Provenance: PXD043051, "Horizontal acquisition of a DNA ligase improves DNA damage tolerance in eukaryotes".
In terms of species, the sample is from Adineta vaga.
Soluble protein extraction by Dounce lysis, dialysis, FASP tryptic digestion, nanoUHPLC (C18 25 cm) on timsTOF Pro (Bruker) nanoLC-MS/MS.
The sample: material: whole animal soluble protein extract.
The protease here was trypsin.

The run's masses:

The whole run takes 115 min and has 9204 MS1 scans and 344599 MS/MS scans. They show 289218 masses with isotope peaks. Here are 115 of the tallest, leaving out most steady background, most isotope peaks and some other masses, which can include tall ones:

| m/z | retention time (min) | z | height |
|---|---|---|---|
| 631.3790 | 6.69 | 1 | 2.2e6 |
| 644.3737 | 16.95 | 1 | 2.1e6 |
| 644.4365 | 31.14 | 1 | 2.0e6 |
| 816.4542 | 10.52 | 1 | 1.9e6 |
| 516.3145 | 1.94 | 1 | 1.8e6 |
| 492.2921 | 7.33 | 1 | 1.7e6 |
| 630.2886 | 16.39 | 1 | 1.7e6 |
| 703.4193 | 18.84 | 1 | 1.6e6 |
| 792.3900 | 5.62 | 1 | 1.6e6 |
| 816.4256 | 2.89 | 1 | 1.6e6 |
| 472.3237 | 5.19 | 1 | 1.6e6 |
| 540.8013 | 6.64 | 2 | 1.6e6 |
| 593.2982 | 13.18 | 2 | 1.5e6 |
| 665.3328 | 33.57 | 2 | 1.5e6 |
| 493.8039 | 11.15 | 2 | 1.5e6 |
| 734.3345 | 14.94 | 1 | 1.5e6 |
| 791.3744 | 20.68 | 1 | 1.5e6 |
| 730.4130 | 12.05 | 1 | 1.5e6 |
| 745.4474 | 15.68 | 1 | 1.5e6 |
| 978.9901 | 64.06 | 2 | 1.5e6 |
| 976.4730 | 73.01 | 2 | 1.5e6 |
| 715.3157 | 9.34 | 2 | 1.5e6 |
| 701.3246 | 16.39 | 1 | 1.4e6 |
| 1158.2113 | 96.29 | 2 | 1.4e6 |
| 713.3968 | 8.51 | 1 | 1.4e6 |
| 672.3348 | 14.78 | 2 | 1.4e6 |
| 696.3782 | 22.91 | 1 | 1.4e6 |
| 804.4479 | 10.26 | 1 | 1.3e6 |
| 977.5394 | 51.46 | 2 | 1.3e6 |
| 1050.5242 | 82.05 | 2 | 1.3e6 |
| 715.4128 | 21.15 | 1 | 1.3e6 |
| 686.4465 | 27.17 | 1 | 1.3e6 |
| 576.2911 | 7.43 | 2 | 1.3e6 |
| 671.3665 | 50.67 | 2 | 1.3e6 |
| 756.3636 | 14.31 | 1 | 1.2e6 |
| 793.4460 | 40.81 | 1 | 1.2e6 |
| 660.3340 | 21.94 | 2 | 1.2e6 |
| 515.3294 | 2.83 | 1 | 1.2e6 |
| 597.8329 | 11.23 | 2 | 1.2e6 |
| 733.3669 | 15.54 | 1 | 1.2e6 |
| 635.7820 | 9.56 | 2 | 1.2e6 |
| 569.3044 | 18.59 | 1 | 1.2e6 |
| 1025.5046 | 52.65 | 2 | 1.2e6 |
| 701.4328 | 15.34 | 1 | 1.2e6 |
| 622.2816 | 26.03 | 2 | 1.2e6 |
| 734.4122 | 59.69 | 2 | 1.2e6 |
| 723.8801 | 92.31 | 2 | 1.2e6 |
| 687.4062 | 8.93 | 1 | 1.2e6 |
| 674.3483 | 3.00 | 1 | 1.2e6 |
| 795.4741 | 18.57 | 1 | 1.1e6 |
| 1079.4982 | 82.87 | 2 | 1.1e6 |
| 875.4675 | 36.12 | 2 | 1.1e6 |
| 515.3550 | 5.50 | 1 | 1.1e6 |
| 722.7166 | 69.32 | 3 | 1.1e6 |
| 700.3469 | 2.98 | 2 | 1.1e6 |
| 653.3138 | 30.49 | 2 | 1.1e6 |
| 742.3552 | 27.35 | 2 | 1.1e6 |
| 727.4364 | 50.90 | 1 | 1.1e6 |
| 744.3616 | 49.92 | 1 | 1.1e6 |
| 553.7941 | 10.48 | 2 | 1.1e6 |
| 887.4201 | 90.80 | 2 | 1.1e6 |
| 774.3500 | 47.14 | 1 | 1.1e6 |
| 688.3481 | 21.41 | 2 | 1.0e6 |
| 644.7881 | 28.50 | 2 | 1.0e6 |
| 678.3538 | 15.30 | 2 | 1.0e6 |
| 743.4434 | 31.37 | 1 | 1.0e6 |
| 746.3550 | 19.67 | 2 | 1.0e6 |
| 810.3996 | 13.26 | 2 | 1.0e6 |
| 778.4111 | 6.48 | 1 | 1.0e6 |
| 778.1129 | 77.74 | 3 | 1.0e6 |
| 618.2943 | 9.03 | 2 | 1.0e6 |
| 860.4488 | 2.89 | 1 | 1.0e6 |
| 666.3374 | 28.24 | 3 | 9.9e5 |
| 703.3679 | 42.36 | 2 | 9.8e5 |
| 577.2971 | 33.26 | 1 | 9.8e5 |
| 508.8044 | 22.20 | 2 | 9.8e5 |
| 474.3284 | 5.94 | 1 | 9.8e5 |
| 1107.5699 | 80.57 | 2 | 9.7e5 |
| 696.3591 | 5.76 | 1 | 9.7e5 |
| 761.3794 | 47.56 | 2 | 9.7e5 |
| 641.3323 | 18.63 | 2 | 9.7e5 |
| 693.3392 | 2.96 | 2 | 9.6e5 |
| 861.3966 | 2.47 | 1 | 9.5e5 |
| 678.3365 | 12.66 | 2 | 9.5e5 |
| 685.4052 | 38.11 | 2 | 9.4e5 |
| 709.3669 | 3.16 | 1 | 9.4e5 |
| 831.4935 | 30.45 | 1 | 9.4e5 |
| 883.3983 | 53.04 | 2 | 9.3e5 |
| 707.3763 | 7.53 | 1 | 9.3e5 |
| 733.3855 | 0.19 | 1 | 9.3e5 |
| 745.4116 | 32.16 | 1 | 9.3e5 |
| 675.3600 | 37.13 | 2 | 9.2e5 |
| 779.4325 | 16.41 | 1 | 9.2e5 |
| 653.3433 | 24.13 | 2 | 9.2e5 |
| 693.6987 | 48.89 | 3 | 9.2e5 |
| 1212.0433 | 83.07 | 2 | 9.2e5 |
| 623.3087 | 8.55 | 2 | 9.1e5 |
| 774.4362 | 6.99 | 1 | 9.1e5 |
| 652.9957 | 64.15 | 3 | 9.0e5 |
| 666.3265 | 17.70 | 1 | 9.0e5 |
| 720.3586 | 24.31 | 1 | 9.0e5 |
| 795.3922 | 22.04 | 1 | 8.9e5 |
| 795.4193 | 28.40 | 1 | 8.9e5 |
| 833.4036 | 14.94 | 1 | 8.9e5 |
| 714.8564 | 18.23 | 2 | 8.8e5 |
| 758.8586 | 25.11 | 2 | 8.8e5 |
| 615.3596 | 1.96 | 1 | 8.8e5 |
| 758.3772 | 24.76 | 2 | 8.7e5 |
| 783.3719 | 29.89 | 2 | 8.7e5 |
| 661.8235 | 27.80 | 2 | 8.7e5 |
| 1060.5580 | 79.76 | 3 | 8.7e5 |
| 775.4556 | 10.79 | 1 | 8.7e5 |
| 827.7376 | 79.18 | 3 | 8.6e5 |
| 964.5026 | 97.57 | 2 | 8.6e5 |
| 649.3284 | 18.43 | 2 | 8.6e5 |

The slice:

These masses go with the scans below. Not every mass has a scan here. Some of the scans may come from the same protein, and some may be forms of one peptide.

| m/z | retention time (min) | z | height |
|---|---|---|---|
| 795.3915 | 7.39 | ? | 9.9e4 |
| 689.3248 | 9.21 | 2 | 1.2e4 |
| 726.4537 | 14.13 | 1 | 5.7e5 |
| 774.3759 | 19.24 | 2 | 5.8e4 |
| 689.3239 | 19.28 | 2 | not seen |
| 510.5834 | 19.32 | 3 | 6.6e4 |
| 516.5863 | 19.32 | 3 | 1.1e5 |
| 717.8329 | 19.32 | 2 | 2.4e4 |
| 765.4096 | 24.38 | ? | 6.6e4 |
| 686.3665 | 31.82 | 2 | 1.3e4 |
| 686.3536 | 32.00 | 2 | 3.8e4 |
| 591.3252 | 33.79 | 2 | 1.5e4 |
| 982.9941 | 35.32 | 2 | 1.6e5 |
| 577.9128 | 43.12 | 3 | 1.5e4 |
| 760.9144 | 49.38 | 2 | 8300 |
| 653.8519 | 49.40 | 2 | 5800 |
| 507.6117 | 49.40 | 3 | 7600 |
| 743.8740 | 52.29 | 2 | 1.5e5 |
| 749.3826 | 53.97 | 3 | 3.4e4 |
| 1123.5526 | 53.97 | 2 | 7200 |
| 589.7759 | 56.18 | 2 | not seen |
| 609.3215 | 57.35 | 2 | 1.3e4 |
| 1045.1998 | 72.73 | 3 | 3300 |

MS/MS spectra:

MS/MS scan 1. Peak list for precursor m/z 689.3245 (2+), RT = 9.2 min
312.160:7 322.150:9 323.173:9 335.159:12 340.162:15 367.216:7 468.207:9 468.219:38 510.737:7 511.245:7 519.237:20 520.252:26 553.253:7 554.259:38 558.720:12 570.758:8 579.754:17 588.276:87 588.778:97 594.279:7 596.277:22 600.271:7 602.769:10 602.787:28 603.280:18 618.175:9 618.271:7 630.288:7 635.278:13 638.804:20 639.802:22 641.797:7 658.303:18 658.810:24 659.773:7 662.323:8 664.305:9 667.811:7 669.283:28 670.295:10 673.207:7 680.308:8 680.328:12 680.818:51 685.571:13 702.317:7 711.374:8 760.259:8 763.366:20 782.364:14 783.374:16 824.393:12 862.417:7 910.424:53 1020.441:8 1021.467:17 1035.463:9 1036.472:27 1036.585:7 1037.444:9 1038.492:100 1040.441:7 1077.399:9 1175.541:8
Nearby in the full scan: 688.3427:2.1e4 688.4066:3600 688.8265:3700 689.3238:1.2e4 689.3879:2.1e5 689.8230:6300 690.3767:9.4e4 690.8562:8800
Assignments: y4 (554.259), y5 +D (669.283), y6 +I (782.364), y7 +Q (910.424), y8 +Q (1038.492), y9 +H (1175.541), y9++ (588.276), y10++ +T (638.804), b3 +TTH (340.162), b4 +Q (468.219), b5 +Q (596.277), b7 +ID (824.393), y8-NH3 (1021.467), y8-H2O++ (510.737), y9-NH3++ (579.754), y10-NH3++ (630.288), b3-H2O (322.150), prec-H2O++ (680.308), prec-NH3++ (680.818), y9++ 13C (588.778)
Top hit: TTHQQIDEYSR
Conf.: 99%
Not ruled out: none

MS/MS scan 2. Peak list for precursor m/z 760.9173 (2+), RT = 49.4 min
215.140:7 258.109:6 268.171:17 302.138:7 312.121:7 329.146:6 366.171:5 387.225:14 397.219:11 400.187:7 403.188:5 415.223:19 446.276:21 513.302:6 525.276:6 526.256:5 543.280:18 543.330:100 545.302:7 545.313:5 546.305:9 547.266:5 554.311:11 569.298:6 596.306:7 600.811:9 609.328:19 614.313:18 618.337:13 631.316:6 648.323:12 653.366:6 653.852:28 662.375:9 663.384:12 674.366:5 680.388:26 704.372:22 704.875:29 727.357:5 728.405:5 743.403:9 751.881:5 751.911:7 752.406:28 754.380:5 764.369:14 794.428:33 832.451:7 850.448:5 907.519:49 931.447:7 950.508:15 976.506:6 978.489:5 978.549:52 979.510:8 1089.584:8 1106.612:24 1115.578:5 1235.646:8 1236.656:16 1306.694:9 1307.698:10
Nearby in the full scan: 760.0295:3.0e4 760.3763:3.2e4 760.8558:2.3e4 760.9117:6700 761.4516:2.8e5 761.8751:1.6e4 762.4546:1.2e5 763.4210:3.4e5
Assignments: y3 +WLK (446.276), y4 +P (543.330), y5 +H (680.388), y6 +N (794.428), y7 +L (907.519), y8 +A (978.549), y9 +Q (1106.612), y10 +E (1235.646), y10++ (618.337), y11 +A (1306.694), y11++ (653.852), y12++ +T (704.372), b2 +LT (215.140), b4 +AE (415.223), b5 +Q (543.280), b6 +A (614.313), b9 +LNH (978.489), b11++ +PW (631.316), y9-NH3 (1089.584), y9-NH3++ (545.302), y10-H2O++ (609.328), b5-H2O (525.276), b5-NH3 (526.256), b6-H2O (596.306), a4 (387.225), a9 (950.508), prec-H2O++ (751.911), prec-NH3++ (752.406), int EQ (258.109), int TAE (302.138), int AEQ (329.146), y12++ 13C (704.875), y11 13C (1307.698)
Top hit: LTAEQALNHPWLK
Conf.: 99%
Not ruled out: none

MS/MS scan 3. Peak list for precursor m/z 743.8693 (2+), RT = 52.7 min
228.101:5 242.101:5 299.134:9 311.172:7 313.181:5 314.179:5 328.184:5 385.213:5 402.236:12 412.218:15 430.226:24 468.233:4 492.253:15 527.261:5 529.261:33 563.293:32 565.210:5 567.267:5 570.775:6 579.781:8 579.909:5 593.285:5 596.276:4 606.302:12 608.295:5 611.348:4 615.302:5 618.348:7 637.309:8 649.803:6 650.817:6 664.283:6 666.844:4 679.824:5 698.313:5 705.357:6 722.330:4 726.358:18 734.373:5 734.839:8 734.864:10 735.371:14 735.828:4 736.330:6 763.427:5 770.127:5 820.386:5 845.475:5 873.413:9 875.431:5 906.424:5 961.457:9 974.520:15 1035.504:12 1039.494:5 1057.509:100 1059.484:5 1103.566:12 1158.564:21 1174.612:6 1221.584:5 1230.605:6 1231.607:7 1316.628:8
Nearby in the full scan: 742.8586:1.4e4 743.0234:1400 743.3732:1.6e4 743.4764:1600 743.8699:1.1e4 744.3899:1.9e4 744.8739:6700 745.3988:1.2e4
Assignments: y4 (492.253), y5 +A (563.293), y6 +Y (726.358), y7 +F (873.413), y9 +PS (1057.509), y9++ (529.261), y10 +T (1158.564), y10++ (579.781), y11++ +A (615.302), y12 +S (1316.628), b5 (430.226), y9-H2O (1039.494), y10-H2O++ (570.775), y11-H2O++ (606.302), y12-H2O++ (649.803), b4-H2O (311.172), b5-H2O (412.218), b9-H2O (906.424), a5 (402.236), prec-H2O++ (734.864), prec-H2O++ 13C (735.371)
Top hit: GISATPSFYAPYGR
Conf.: 99%
Not ruled out: none

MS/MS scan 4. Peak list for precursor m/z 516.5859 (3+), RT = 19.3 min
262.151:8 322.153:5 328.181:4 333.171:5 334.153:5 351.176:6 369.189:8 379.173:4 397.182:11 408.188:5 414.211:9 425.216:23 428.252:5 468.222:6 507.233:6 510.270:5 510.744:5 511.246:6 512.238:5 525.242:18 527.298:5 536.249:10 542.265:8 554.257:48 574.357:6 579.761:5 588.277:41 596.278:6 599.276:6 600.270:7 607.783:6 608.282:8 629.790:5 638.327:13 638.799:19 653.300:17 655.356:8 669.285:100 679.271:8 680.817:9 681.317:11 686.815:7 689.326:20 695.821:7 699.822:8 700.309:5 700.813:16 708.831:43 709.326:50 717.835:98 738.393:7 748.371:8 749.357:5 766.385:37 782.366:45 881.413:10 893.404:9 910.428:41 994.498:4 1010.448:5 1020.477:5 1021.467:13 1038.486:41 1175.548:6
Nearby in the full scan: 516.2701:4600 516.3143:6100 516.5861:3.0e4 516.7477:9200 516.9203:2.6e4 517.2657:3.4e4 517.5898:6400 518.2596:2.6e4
Compared with scan 1, this peptide measures about 170.10 Da heavier. Shared peaks include that scan's y4, y5, y6, y7, y8, y9, y9++ and y10++. Shifted by that mass: that scan's b3 to 510.270 (b5 here), b4 to 638.327 (b6 here), b5 to 766.385 (b7 here), b7 to 994.498 (b9 here).
Assignments: y2 +SR (262.151), y3 +Y (425.216), y4 +E (554.257), y5 +D (669.285), y6 +I (782.366), y7 +Q (910.428), y8 +Q (1038.486), y9 +H (1175.548), y9++ (588.277), y10++ +T (638.799), y11++ +T (689.326), y12++ +G (717.835), b5 (510.270), b6 +Q (638.327), b7 +Q (766.385), b9 +ID (994.498), y3-NH3 (408.188), y4-H2O (536.249), y7-NH3 (893.404), y8-H2O (1020.477), y8-NH3 (1021.467), y8-H2O++ (510.744), y9-NH3++ (579.761), y10-H2O++ (629.790), y11-NH3++ (680.817), y12-H2O++ (708.831), y12-NH3++ (709.326), b7-H2O (748.371), b7-NH3 (749.357), a7 (738.393), int GTTH (397.182), int TTHQ (468.222), y8-H2O++ 13C (511.246), y11-NH3++ 13C (681.317)
Top hit: LGTTHQQIDEYSR
Conf.: 99%
Not ruled out: none

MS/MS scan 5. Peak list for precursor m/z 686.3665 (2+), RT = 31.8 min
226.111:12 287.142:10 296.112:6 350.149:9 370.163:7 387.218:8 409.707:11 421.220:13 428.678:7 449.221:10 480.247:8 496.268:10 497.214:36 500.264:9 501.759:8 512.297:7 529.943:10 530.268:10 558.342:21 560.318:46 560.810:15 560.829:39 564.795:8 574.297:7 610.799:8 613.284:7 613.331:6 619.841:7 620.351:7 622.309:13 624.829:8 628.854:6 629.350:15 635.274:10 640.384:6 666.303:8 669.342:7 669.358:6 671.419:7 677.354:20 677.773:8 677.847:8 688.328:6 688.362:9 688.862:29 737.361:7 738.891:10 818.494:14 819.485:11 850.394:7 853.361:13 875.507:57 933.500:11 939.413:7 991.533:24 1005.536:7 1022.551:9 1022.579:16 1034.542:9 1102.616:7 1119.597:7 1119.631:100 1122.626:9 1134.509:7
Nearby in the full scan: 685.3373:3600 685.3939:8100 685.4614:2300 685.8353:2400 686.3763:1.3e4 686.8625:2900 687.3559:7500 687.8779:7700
Assignments: y5 (558.342), y6 +I (671.419), y7 +F (818.494), y8 +G (875.507), y9 +F (1022.579), y10 +P (1119.631), y10++ (560.318), y11++ +H (628.854), b3 +DHP (350.149), b4 +F (497.214), y9-NH3 (1005.536), y10-NH3 (1102.616), y11-H2O++ (619.841), prec-H2O++ (677.354), prec-NH3++ (677.847), int PFGF (449.221)
Top hit: DHPFGFIARPSK
Conf.: 99%
Not ruled out: none

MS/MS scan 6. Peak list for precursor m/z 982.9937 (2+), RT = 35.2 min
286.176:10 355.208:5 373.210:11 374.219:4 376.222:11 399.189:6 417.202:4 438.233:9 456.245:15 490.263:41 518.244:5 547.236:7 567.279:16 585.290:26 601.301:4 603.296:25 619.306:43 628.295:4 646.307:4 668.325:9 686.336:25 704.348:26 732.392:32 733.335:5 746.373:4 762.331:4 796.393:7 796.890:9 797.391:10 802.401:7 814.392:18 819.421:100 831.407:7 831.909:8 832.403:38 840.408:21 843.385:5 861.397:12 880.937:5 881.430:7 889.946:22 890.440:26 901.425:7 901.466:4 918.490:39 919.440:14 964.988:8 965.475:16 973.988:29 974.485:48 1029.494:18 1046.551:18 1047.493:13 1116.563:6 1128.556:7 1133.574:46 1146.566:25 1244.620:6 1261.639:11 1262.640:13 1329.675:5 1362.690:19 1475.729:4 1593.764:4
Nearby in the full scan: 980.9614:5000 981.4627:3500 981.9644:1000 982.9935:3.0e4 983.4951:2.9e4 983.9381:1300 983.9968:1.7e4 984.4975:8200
Assignments: y3 +TQK (376.222), y4 +N (490.263), y5 +E (619.306), y9 (1046.551), y10 +S (1133.574), y10++ (567.279), y11 +Q (1261.639), y12 +T (1362.690), y13++ +E (746.373), y14++ +T (796.890), y15++ +S (840.408), y16++ +V (889.946), b3 +SVV (286.176), b4 +S (373.210), b6 +TE (603.296), b7 +T (704.348), b8 +Q (832.403), b9 +S (919.440), b14 (1475.729), y5-H2O (601.301), y6-NH3 (733.335), y9-NH3 (1029.494), y10-NH3 (1116.563), y11-NH3 (1244.620), y15-H2O++ (831.407), y15-NH3++ (831.909), y16-H2O++ (880.937), y16-NH3++ (881.430), b4-H2O (355.208), b5-H2O (456.245), b6-H2O (585.290), b7-H2O (686.336), b8-H2O (814.392), b9-H2O (901.425), prec-H2O++ (973.988), prec-NH3++ (974.485), int VSTE (417.202), y14++ 13C (797.391), y16++ 13C (890.440), y11 13C (1262.640)
Top hit: SVVSTETQSKVS(-h2o)MENTQK
Conf.: 70%
Not ruled out: SVVSTETQSKVSME(-h2o)NTQK (prob. 10%); other (prob. 20%)
These differ only in where the modification sits.

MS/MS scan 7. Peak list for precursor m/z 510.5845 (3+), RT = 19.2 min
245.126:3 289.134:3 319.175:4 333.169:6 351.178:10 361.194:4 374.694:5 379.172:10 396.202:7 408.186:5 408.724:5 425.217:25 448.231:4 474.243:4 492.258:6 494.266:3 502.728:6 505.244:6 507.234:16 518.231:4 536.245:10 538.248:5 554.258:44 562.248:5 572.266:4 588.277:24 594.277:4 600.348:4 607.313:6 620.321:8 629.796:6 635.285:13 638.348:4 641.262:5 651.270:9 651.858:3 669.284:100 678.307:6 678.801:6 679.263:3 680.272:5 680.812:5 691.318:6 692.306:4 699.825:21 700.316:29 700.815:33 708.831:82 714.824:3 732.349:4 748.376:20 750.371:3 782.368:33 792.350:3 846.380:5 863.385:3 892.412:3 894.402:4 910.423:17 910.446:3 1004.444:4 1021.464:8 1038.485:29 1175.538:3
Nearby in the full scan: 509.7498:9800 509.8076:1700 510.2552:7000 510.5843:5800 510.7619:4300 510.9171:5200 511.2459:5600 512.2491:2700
Compared with scan 4, the neutral mass is about 18.00 Da lighter. Recurring here: scan 4's y3, y4, y5, y6, y7, y8, y9 and y9++. Moved by the same mass, divided by the ion's charge: that scan's b5 to 492.258, b6 to 620.321, b7 to 748.376, y10++ to 629.796, y12++ to 708.831.
Assignments: y3 +YSR (425.217), y4 +E (554.258), y5 +D (669.284), y6 +I (782.368), y7 +Q (910.423), y8 +Q (1038.485), y9 +H (1175.538), y9++ (588.277), y10++ +T(-h2o) (629.796), y12++ +GT (708.831), b5 (492.258), b6 +Q (620.321), b7 +Q (748.376), b7++ (374.694), b12++ (678.307), y2-NH3 (245.126), y3-NH3 (408.186), y4-H2O (536.245), y5-H2O (651.270), y7-H2O (892.412), y8-NH3 (1021.464), y12-H2O++ (699.825), y12-NH3++ (700.316), b5-H2O (474.243), int GTT(-h2o)H (379.172), y12-NH3++ 13C (700.815)
Top hit: LGTT(-h2o)HQQIDEYSR
Conf.: 85%
Not ruled out: other (prob. 15%)

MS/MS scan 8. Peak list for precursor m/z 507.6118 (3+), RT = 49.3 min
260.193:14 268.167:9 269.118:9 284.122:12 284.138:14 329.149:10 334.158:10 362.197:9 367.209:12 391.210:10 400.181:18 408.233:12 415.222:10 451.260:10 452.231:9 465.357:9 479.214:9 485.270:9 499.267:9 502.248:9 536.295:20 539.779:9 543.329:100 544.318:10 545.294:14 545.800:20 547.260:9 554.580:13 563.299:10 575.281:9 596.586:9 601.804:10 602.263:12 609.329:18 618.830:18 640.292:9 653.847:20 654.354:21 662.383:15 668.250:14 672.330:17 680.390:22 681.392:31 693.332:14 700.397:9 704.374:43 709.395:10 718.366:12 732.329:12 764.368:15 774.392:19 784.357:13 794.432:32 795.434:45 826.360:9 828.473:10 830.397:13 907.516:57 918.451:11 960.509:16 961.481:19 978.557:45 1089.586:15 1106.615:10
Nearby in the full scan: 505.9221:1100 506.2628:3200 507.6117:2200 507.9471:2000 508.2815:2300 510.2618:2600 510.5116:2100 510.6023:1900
Same neutral mass as scan 2, at another charge and at about the same time. Shared peaks include scan 2's y4, y5, y6, y7, y8, y9, y11++ and y12++.
Assignments: y2 +LK (260.193), y4 +PW (543.329), y5 +H (680.390), y6 +N (794.432), y7 +L (907.516), y8 +A (978.557), y9 +Q (1106.615), y11++ +AE (653.847), y12++ +T (704.374), b4 (415.222), y9-NH3 (1089.586), y9-NH3++ (545.294), y10-H2O++ (609.329), b3-H2O (268.167), b7-H2O (709.395), b9-NH3 (961.481), int PW (284.138), int AEQ (329.149), int AEQA (400.181), y11++ 13C (654.354)
Top hit: LTAEQALNHPWLK
Conf.: 99%
Not ruled out: none

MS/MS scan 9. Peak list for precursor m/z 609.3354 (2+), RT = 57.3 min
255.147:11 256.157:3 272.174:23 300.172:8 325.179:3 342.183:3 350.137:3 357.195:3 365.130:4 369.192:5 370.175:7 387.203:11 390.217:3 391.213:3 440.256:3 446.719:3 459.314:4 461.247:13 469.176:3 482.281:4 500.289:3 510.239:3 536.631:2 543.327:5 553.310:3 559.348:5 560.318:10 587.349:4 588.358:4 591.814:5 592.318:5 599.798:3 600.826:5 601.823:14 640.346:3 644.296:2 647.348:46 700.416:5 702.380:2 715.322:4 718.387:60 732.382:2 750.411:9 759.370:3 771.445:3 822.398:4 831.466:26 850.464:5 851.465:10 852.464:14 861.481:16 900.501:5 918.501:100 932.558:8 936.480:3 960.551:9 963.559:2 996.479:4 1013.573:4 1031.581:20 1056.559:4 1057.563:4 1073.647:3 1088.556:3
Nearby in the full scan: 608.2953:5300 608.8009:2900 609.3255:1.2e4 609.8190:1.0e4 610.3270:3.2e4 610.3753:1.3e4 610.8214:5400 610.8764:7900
Assignments: y4 (461.247), y5 +V (560.318), y6 +S (647.348), y7 +A (718.387), y8 +L (831.466), y9 +S (918.501), y10 +L (1031.581), b2 +WL (300.172), b3 +S (387.203), b4 +L (500.289), y9-H2O (900.501), y10-H2O (1013.573), b3-H2O (369.192), b4-H2O (482.281), b5-H2O (553.310), b6-H2O (640.346), a2 (272.174), prec-NH3++ (600.826)
Top hit: WLSLASVATNR
Conf.: 99%
Not ruled out: none

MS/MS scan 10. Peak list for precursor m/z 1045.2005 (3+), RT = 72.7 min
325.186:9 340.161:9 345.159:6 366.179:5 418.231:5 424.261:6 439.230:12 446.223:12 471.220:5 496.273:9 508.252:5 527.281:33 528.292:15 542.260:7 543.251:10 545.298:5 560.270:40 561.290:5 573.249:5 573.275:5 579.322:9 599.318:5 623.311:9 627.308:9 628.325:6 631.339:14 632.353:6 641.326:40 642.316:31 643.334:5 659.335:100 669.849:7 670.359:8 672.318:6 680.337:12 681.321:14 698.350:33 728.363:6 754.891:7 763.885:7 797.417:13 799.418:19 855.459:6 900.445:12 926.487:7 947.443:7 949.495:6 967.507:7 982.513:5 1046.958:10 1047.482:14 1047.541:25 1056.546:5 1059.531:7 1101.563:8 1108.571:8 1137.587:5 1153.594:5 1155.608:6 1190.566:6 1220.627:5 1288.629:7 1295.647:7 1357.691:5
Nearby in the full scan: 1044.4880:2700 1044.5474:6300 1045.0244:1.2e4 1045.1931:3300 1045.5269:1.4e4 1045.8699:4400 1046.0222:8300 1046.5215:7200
Assignments: y13++ (669.849), y14++ +G (698.350), y15++ +I (754.891), b7 (659.335), b13++ (627.308), b15++ +TT (728.363), b16++ +A (763.885), b28++ (1357.691), y10-H2O (1047.541), y12-NH3 (1220.627), b7-H2O (641.326), b7-NH3 (642.316), a7 (631.339)
Top hit: TEAKATGETHVAGTTAVIGTTATTVEKSASSR
Conf.: 50%
Not ruled out: other (prob. 50%)

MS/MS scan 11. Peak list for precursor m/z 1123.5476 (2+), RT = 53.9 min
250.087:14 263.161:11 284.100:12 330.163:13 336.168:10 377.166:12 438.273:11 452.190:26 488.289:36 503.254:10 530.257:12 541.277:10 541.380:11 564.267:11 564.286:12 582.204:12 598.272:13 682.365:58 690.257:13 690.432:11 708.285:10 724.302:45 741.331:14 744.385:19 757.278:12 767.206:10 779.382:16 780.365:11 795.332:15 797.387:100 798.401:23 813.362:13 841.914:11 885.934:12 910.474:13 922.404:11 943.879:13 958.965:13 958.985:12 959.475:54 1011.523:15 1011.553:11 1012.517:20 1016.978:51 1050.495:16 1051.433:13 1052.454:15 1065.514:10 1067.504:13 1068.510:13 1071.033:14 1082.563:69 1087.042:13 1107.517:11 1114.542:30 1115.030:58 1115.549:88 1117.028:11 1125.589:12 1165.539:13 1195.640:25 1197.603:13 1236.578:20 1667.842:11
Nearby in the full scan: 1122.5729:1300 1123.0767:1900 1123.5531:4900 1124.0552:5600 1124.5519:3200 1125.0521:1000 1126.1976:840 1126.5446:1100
Assignments: y4 (488.289), y6 +GH (682.365), y7 +D (797.387), y8 +I (910.474), y9 +T (1011.523), y10 +A (1082.563), y11 +I (1195.640), y15++ (841.914), y17++ +FS (958.965), b3 +LTD (330.163), b5 +FS (564.267), b6 +C(cam) (724.302), b7 +A (795.332), b19++ (1050.495), y7-H2O (779.382), y7-NH3 (780.365), prec-H2O++ (1114.542), prec-NH3++ (1115.030)
Top hit: LTDFSC(cam)AQQIATIDGHNINK
Conf.: 99%
Not ruled out: none

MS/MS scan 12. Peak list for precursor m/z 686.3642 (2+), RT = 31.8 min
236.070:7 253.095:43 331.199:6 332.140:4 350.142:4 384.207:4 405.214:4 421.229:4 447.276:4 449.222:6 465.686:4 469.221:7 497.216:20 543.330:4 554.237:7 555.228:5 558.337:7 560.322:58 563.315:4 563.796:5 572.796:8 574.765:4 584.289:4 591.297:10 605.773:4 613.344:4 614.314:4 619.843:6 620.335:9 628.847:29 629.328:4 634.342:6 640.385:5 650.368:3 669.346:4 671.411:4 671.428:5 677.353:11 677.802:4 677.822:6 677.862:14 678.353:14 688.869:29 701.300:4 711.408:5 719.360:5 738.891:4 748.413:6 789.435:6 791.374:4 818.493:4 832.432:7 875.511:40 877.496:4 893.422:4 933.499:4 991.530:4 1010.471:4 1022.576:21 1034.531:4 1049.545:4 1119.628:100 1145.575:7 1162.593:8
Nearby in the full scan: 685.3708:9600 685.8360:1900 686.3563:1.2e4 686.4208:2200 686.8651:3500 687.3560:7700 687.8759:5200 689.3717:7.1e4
Same precursor as scan 5 and at about the same time. The peaks in common include that scan's y5, y6, y7, y8, y9, y10, y10++ and y11++.
Assignments: y3 +PSK (331.199), y5 +AR (558.337), y6 +I (671.428), y7 +F (818.493), y8 +G (875.511), y9 +F (1022.576), y10 +P (1119.628), y10++ (560.322), y11++ +H (628.847), b2 +DH (253.095), b3 +P (350.142), b4 +F (497.216), b5 +G (554.237), b6 +F (701.300), y11-H2O++ (619.843), y11-NH3++ (620.335), b3-H2O (332.140), a4 (469.221), prec-H2O++ (677.353), prec-NH3++ (677.862), int PFGF (449.222)
Top hit: DHPFGFIARPSK
Conf.: 99%
Not ruled out: none

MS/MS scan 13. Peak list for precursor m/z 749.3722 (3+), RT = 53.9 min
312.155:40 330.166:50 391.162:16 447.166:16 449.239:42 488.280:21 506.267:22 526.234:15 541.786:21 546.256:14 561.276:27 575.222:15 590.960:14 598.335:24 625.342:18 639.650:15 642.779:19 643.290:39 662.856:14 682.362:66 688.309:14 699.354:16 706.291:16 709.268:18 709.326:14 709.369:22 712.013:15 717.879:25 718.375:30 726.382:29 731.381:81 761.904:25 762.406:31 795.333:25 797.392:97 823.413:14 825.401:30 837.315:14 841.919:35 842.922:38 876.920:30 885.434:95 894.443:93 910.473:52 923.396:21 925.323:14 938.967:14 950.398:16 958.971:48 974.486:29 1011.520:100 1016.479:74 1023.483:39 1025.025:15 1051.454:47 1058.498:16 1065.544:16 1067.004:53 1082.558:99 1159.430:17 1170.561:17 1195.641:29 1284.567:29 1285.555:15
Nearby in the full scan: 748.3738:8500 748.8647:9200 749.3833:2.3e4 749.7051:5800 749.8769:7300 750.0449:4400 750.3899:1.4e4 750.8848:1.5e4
Same neutral mass as scan 11, in a different charge state and at about the same time. Shared peaks include scan 11's y6, y7, y8, y9, y10, y11, y15++ and y17++.
Assignments: y4 (488.280), y5 +H (625.342), y6 +G (682.362), y7 +D (797.392), y8 +I (910.473), y9 +T (1011.520), y9++ (506.267), y10 +A (1082.558), y10++ (541.786), y11 +I (1195.641), y13++ +QQ (726.382), y14++ +A (761.904), y15++ +C(cam) (841.919), y16++ +S (885.434), y17++ +F (958.971), y17+++ (639.650), y18++ +D (1016.479), y19++ +T (1067.004), b3 +LTD (330.166), b7 (795.333), b8 +Q (923.396), b9 +Q (1051.454), y16-NH3++ (876.920), y19-NH3++ (1058.498), b3-H2O (312.155), b5-H2O (546.256), b6-H2O (706.291), int SC(cam)AQ (447.166), y14++ 13C (762.406)
Top hit: LTDFSC(cam)AQQIATIDGHNINK
Conf.: 99%
Not ruled out: none

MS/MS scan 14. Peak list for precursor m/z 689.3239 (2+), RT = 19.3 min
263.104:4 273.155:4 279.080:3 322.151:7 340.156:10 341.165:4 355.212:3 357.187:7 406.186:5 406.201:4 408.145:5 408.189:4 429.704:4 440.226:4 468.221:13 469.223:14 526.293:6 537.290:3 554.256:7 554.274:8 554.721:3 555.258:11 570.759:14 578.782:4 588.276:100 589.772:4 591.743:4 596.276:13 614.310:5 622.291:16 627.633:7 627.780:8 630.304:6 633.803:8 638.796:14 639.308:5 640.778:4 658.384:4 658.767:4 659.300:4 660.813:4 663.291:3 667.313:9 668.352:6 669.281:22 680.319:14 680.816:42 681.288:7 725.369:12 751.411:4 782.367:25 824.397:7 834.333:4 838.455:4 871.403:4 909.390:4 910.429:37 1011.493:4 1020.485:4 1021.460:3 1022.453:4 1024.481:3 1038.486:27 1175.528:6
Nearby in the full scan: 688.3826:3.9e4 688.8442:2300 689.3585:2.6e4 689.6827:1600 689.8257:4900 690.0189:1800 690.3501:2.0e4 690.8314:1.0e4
Same precursor as scan 1, but 10 min later. Recurring here: that scan's y4, y5, y6, y7, y8, y9, y9++ and y10++.
Assignments: y4 (554.256), y5 +D (669.281), y6 +I (782.367), y7 +Q (910.429), y8 +Q (1038.486), y9 +H (1175.528), y9++ (588.276), y10++ +T (638.796), b3 +TTH (340.156), b4 +Q (468.221), b5 +Q (596.276), b7 +ID (824.397), y3-NH3 (408.189), y8-H2O (1020.485), y8-NH3 (1021.460), b3-H2O (322.151), a4 (440.226), prec-H2O++ (680.319), prec-NH3++ (680.816)
Top hit: TTHQQIDEYSR
Conf.: 99%
Not ruled out: none

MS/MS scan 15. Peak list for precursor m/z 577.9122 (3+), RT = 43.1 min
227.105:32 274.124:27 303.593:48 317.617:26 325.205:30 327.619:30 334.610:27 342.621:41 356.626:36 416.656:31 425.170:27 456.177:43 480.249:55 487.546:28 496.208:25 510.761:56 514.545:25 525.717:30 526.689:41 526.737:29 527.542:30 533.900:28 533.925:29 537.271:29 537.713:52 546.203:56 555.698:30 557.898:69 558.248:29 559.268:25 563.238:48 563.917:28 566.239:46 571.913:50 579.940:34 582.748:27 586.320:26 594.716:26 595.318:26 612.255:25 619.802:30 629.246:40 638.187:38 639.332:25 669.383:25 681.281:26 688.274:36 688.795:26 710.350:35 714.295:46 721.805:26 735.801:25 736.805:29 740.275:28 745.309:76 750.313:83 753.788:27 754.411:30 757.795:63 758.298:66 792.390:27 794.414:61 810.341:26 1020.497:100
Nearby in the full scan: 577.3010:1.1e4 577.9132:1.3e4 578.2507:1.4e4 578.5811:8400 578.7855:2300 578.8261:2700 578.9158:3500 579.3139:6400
Assignments: no assignments
Top hit: unknown

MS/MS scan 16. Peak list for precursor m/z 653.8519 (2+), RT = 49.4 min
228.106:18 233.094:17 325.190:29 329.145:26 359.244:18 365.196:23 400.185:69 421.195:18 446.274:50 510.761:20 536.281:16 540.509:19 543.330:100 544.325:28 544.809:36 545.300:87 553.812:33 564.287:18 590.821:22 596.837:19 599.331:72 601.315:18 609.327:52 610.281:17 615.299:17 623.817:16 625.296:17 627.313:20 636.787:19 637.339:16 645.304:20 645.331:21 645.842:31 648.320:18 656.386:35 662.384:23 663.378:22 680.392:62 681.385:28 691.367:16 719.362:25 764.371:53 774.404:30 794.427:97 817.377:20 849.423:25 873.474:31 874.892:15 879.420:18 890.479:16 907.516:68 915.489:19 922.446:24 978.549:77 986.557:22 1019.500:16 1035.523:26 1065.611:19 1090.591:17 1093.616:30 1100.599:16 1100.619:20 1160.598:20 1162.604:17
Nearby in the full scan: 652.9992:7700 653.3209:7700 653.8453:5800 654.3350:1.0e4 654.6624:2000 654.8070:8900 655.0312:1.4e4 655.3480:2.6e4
Relative to scan 8, the neutral mass is about 214.12 Da lighter. Recurring here: scan 8's y4, y5, y6, y7 and y8.
Assignments: y3 +WLK (446.274), y4 +P (543.330), y5 +H (680.392), y6 +N (794.427), y7 +L (907.516), y8 +A (978.549), y9++ +Q (553.812), b3 +AEQ (329.145), b4 +A (400.185), b6 +LN (627.313), b7 +H (764.371), b10 +PWL (1160.598), y7-NH3 (890.479), y9-NH3++ (545.300), y10-H2O++ (609.327), b6-NH3 (610.281), prec-NH3++ (645.331), int LNH (365.196)
Top hit: AEQALNHPWLK
Conf.: 99%
Not ruled out: none

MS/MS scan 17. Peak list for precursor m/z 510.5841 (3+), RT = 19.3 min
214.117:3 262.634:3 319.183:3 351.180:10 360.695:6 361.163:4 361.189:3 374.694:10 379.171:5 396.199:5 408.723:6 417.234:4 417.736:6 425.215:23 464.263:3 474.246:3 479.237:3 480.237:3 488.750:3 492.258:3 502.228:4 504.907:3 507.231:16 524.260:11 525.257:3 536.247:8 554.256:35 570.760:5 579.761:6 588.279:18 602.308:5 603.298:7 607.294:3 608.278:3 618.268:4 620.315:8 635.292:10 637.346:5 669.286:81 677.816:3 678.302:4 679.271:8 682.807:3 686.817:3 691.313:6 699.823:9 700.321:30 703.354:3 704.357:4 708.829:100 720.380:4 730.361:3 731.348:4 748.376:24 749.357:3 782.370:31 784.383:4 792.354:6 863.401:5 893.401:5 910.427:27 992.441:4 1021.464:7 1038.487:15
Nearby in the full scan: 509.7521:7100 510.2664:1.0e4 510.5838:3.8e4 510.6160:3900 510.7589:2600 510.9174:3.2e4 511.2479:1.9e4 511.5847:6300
Assignments: y3 +YSR (425.215), y4 +E (554.256), y5 +D (669.286), y6 +I (782.370), y7 +Q (910.427), y8 +Q (1038.487), y9++ +H (588.279), y12++ +GTT(-h2o) (708.829), b5 (492.258), b6 +Q (620.315), b7 +Q (748.376), b7++ (374.694), b9++ +ID (488.750), y4-H2O (536.247), y7-NH3 (893.401), y8-NH3 (1021.464), y9-NH3++ (579.761), y12-H2O++ (699.823), y12-NH3++ (700.321), b5-H2O (474.246), b6-H2O (602.308), b7-H2O (730.361), b7-NH3 (731.348), b9-NH3++ (480.237), a5 (464.263), a7 (720.380), prec-NH3+++ (504.907), int GTT(-h2o)H (379.171)
Top hit: LGTT(-h2o)HQQIDEYSR
Conf.: 45%
Not ruled out: LGT(-h2o)THQQIDEYSR (prob. 45%)
These differ only in where the modification sits.

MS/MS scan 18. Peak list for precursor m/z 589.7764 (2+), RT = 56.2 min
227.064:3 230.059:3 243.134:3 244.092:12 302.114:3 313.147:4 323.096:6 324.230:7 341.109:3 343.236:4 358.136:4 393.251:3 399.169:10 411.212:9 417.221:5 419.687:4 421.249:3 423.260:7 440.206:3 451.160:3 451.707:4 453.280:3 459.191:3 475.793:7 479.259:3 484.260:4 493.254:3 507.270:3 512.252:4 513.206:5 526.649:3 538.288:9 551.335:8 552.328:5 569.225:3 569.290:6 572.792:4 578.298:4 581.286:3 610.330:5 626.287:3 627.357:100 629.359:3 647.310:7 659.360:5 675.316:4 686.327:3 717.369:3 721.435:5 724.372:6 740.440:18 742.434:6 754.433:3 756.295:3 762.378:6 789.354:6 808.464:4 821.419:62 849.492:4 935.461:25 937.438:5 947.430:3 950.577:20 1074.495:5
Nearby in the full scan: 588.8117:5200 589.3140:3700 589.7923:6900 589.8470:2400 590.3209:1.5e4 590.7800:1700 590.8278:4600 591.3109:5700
Assignments: y3 +LYK (423.260), y4 +D (538.288), y5 +W (724.372), y6 +P (821.419), y6++ (411.212), y7 +N (935.461), b2 +DQ (244.092), b3 +N (358.136), b6 +PWD (756.295), b2-NH3 (227.064), b3-NH3 (341.109), int PWD (399.169), int PWDL (512.252), int NPWD (513.206), int PWDLY (675.316)
Top hit: DQNPWDLYK
Conf.: 99%
Not ruled out: none

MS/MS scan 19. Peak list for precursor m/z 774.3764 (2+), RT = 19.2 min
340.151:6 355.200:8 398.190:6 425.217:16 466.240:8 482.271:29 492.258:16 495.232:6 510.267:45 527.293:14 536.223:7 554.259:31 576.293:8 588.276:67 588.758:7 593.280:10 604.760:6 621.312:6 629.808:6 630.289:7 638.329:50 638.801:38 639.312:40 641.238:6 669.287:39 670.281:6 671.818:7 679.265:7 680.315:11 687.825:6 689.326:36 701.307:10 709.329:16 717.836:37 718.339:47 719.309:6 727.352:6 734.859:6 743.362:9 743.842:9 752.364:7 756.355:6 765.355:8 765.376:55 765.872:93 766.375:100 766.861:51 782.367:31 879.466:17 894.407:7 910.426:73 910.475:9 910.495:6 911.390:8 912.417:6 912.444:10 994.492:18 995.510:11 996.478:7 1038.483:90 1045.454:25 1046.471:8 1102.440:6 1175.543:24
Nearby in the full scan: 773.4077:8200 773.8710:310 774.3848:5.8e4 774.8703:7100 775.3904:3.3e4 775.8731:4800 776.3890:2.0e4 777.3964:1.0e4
Same neutral mass as scan 4, in a different charge state and at about the same time. Recurring here: scan 4's y6, y7, y8, y9, y9++, y10++, y11++ and y12++.
Assignments: y3 +YSR (425.217), y4 +E (554.259), y5 +D (669.287), y6 +I (782.367), y7 +Q (910.426), y8 +Q (1038.483), y9 +H (1175.543), y9++ (588.276), y10++ +T (638.801), y11++ +T (689.326), y12++ +G (717.836), b5 (510.267), b6 +Q (638.329), b7 +Q (766.375), b8 +I (879.466), b9 +D (994.492), y6-NH3 (765.355), y10-NH3++ (630.289), y11-H2O++ (680.315), y12-NH3++ (709.329), b4-H2O (355.200), b5-H2O (492.258), a5 (482.271), prec-H2O++ (765.376), prec-NH3++ (765.872), int THQQ (495.232), y12++ 13C (718.339)
Top hit: LGTTHQQIDEYSR
Conf.: 99%
Not ruled out: none

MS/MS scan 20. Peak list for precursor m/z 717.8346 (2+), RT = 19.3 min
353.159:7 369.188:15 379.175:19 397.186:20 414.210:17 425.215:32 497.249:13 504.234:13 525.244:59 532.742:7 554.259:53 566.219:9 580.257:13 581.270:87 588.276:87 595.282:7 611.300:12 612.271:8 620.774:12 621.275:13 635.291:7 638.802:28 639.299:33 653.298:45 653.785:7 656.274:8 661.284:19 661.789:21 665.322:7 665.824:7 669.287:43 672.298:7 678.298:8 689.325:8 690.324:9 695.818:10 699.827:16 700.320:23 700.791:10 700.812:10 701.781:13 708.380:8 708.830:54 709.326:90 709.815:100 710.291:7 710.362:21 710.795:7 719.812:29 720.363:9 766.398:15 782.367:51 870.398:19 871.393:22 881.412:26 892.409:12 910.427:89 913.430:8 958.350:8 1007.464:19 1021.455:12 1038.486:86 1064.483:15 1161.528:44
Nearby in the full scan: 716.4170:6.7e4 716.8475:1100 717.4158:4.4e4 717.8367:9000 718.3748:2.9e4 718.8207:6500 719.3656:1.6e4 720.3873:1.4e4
Against scan 1, this peptide measures about 57.02 Da heavier. The peaks in common include that scan's y4, y5, y6, y7, y8, y9++ and y10++. Moved by the same mass: that scan's b3 to 397.186 (b4 here), b4 to 525.244 (b5 here), b5 to 653.298 (b6 here), b7 to 881.412 (b8 here).
Assignments: y3 +YSR (425.215), y4 +E (554.259), y5 +D (669.287), y6 +I (782.367), y7 +Q (910.427), y8 +Q (1038.486), y9++ +H (588.276), y10++ +T (638.802), y11++ +T (689.325), b4 (397.186), b5 +Q (525.244), b6 +Q (653.298), b8 +ID (881.412), y7-H2O (892.409), y8-NH3 (1021.455), b4-H2O (379.175), b6-H2O (635.291), a4 (369.188), a5 (497.249), prec-H2O++ (708.830), prec-NH3++ (709.326), y10++ 13C (639.299)
Top hit: GTTHQQIDEYSR
Conf.: 99%
Not ruled out: none

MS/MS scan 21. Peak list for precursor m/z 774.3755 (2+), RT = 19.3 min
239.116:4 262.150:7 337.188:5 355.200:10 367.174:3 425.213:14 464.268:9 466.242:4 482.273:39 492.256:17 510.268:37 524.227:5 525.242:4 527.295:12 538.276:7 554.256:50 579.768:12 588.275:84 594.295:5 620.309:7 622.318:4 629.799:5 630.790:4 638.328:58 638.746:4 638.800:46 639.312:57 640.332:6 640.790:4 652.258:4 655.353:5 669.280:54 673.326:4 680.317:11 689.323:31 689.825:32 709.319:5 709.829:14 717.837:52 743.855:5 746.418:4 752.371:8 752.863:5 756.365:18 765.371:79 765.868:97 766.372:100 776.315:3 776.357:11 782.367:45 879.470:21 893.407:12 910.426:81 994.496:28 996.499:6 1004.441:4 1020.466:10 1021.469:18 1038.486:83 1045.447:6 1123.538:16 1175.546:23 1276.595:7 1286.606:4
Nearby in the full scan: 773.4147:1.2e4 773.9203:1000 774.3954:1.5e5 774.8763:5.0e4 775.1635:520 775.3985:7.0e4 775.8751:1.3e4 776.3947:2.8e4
Same neutral mass as scan 4, in a different charge state and at about the same time. Shared peaks include that scan's y6, y7, y8, y9, y9++, y10++, y11++ and y12++.
Assignments: y2 +SR (262.150), y3 +Y (425.213), y4 +E (554.256), y5 +D (669.280), y6 +I (782.367), y7 +Q (910.426), y8 +Q (1038.486), y9 +H (1175.546), y9++ (588.275), y10 +T (1276.595), y10++ (638.800), y11++ +T (689.323), y12++ +G (717.837), b5 (510.268), b6 +Q (638.328), b8 +QI (879.470), b9 +D (994.496), b10 +E (1123.538), b11 +Y (1286.606), y5-NH3 (652.258), y7-NH3 (893.407), y8-H2O (1020.466), y8-NH3 (1021.469), y9-NH3++ (579.768), y10-H2O++ (629.799), y11-H2O++ (680.317), y12-NH3++ (709.319), b4-H2O (355.200), b5-H2O (492.256), b6-H2O (620.309), a5 (482.273), prec-H2O++ (765.371), prec-NH3++ (765.868), int TH (239.116), int THQ (367.174), y11++ 13C (689.825), prec-NH3++ 13C (766.372)
Top hit: LGTTHQQIDEYSR
Conf.: 99%
Not ruled out: none

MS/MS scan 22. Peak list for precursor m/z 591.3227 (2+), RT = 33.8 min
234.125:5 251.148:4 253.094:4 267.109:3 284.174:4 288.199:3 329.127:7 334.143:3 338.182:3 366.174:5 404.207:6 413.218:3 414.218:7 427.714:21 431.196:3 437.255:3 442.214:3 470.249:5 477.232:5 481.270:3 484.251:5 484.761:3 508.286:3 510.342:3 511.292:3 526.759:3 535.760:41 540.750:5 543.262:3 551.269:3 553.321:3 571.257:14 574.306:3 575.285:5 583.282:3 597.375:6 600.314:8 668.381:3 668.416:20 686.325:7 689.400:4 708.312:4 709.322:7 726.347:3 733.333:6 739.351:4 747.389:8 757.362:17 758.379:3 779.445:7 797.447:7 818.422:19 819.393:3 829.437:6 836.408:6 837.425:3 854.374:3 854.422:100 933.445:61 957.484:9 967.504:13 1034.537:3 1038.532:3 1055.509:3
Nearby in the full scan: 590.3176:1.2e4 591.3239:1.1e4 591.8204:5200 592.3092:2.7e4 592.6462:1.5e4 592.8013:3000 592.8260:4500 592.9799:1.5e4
Assignments: y2 +HK (284.174), y3 +E (413.218), y5 +C(cam)I (686.325), y6 +A (757.362), y7 +P (854.422), y7++ (427.714), y8 +I (967.504), y8++ (484.251), y4-H2O (508.286), y6-H2O (739.351), y7-H2O (836.408), int PAC(cam) (329.127), int IPAC(cam) (442.214), int PAC(cam)IE (571.257), int PAC(cam)IEH (708.312)
Top hit: LTIPAC(cam)IEHK
Conf.: 99%
Not ruled out: none

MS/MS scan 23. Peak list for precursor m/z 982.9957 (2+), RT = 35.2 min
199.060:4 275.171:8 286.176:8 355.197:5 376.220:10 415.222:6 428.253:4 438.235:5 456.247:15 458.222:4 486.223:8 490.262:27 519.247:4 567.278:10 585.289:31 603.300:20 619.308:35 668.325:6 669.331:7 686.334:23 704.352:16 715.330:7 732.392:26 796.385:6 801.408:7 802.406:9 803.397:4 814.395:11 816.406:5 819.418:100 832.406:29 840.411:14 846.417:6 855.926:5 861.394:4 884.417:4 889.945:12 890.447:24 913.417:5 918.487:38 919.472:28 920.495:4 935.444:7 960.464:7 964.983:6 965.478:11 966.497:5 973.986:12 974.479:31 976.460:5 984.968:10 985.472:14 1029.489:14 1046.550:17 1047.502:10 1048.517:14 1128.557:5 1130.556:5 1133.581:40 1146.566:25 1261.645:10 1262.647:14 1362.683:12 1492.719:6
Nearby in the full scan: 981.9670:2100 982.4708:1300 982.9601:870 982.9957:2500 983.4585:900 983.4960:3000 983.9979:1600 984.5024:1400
Assignments: y2 +QK (275.171), y3 +T (376.220), y4 +N (490.262), y5 +E (619.308), y9 (1046.550), y10 +S (1133.581), y10++ (567.278), y11 +Q (1261.645), y12 +T (1362.683), y15++ +STE (840.411), y16++ +V (889.945), b3 +SVV (286.176), b6 +STE (603.300), b7 +T (704.352), b8 +Q (832.406), y9-NH3 (1029.489), b4-H2O (355.197), b5-H2O (456.247), b6-H2O (585.289), b7-H2O (686.334), b8-H2O (814.395), prec-H2O++ (973.986), prec-NH3++ (974.479), y16++ 13C (890.447), y11 13C (1262.647)
Top hit: SVVSTETQSKVS(-h2o)MENTQK
Conf.: 65%
Not ruled out: SVVSTETQS(-h2o)KVSMENTQK (prob. 15%); other (prob. 20%)
These differ only in where the modification sits.

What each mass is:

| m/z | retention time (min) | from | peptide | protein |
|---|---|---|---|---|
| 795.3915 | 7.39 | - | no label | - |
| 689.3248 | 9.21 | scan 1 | TTHQQIDEYSR | a variant or close relative of UBC core domain-containing protein (A0A815BT20) |
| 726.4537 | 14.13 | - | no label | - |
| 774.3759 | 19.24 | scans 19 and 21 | LGTTHQQIDEYSR | a variant or close relative of UBC core domain-containing protein (A0A815BT20) |
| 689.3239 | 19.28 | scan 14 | TTHQQIDEYSR | a variant or close relative of UBC core domain-containing protein (A0A815BT20) |
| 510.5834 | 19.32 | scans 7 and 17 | LGTT(-h2o)HQQIDEYSR | a variant or close relative of UBC core domain-containing protein (A0A815BT20) |
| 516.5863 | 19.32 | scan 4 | LGTTHQQIDEYSR | a variant or close relative of UBC core domain-containing protein (A0A815BT20) |
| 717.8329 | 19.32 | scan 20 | GTTHQQIDEYSR | a variant or close relative of UBC core domain-containing protein (A0A815BT20) |
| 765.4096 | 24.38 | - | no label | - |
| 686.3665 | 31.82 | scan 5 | DHPFGFIARPSK | a variant or close relative of UBC core domain-containing protein (A0A815BT20) |
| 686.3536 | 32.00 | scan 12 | DHPFGFIARPSK | a variant or close relative of UBC core domain-containing protein (A0A815BT20) |
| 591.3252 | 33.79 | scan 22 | LTIPAC(cam)IEHK | Uncharacterized protein (A0A814UUX1) |
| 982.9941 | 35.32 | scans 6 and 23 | SVVSTETQSKVS(-h2o)MENTQK (uncertain) | a variant or close relative of UBC core domain-containing protein (A0A815BT20), if the peptide is right |
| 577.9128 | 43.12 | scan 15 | no label | - |
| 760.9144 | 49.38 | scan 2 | LTAEQALNHPWLK | Uncharacterized protein (A0A814UUX1) |
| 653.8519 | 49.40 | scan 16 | AEQALNHPWLK | Uncharacterized protein (A0A814UUX1) |
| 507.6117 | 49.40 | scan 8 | LTAEQALNHPWLK | Uncharacterized protein (A0A814UUX1) |
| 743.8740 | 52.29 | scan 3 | GISATPSFYAPYGR | Uncharacterized protein (A0A814UUX1) |
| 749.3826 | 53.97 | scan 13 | LTDFSC(cam)AQQIATIDGHNINK | Uncharacterized protein (A0A814UUX1) |
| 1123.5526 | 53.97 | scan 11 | LTDFSC(cam)AQQIATIDGHNINK | Uncharacterized protein (A0A814UUX1) |
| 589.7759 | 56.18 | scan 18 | DQNPWDLYK | Uncharacterized protein (A0A814UUX1) |
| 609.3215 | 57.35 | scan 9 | WLSLASVATNR | Uncharacterized protein (A0A814UUX1) |
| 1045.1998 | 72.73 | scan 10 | TEAKATGETHVAGTTAVIGTTATTVEKSASSR (uncertain) | a variant or close relative of UBC core domain-containing protein (A0A815BT20), if the peptide is right |

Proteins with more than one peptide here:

- Scans 1, 4, 5, 7, 12, 14, 17, 19, 20 and 21: 4 peptides of UBC core domain-containing protein (EDS130_LOCUS29209, A0A815BT20, Adineta ricciae) or of its close relatives. Scans 6, 10 and 23 may belong here too.
- Scans 2, 3, 8, 9, 11, 13, 16, 18 and 22: 7 peptides of Uncharacterized protein (EDS130_LOCUS24124, A0A814UUX1, Adineta ricciae). These scans cover residues 14146-14158, 14348-14361, 14666-14674, 14804-14823 and 14912-14932 of its 14971 residues.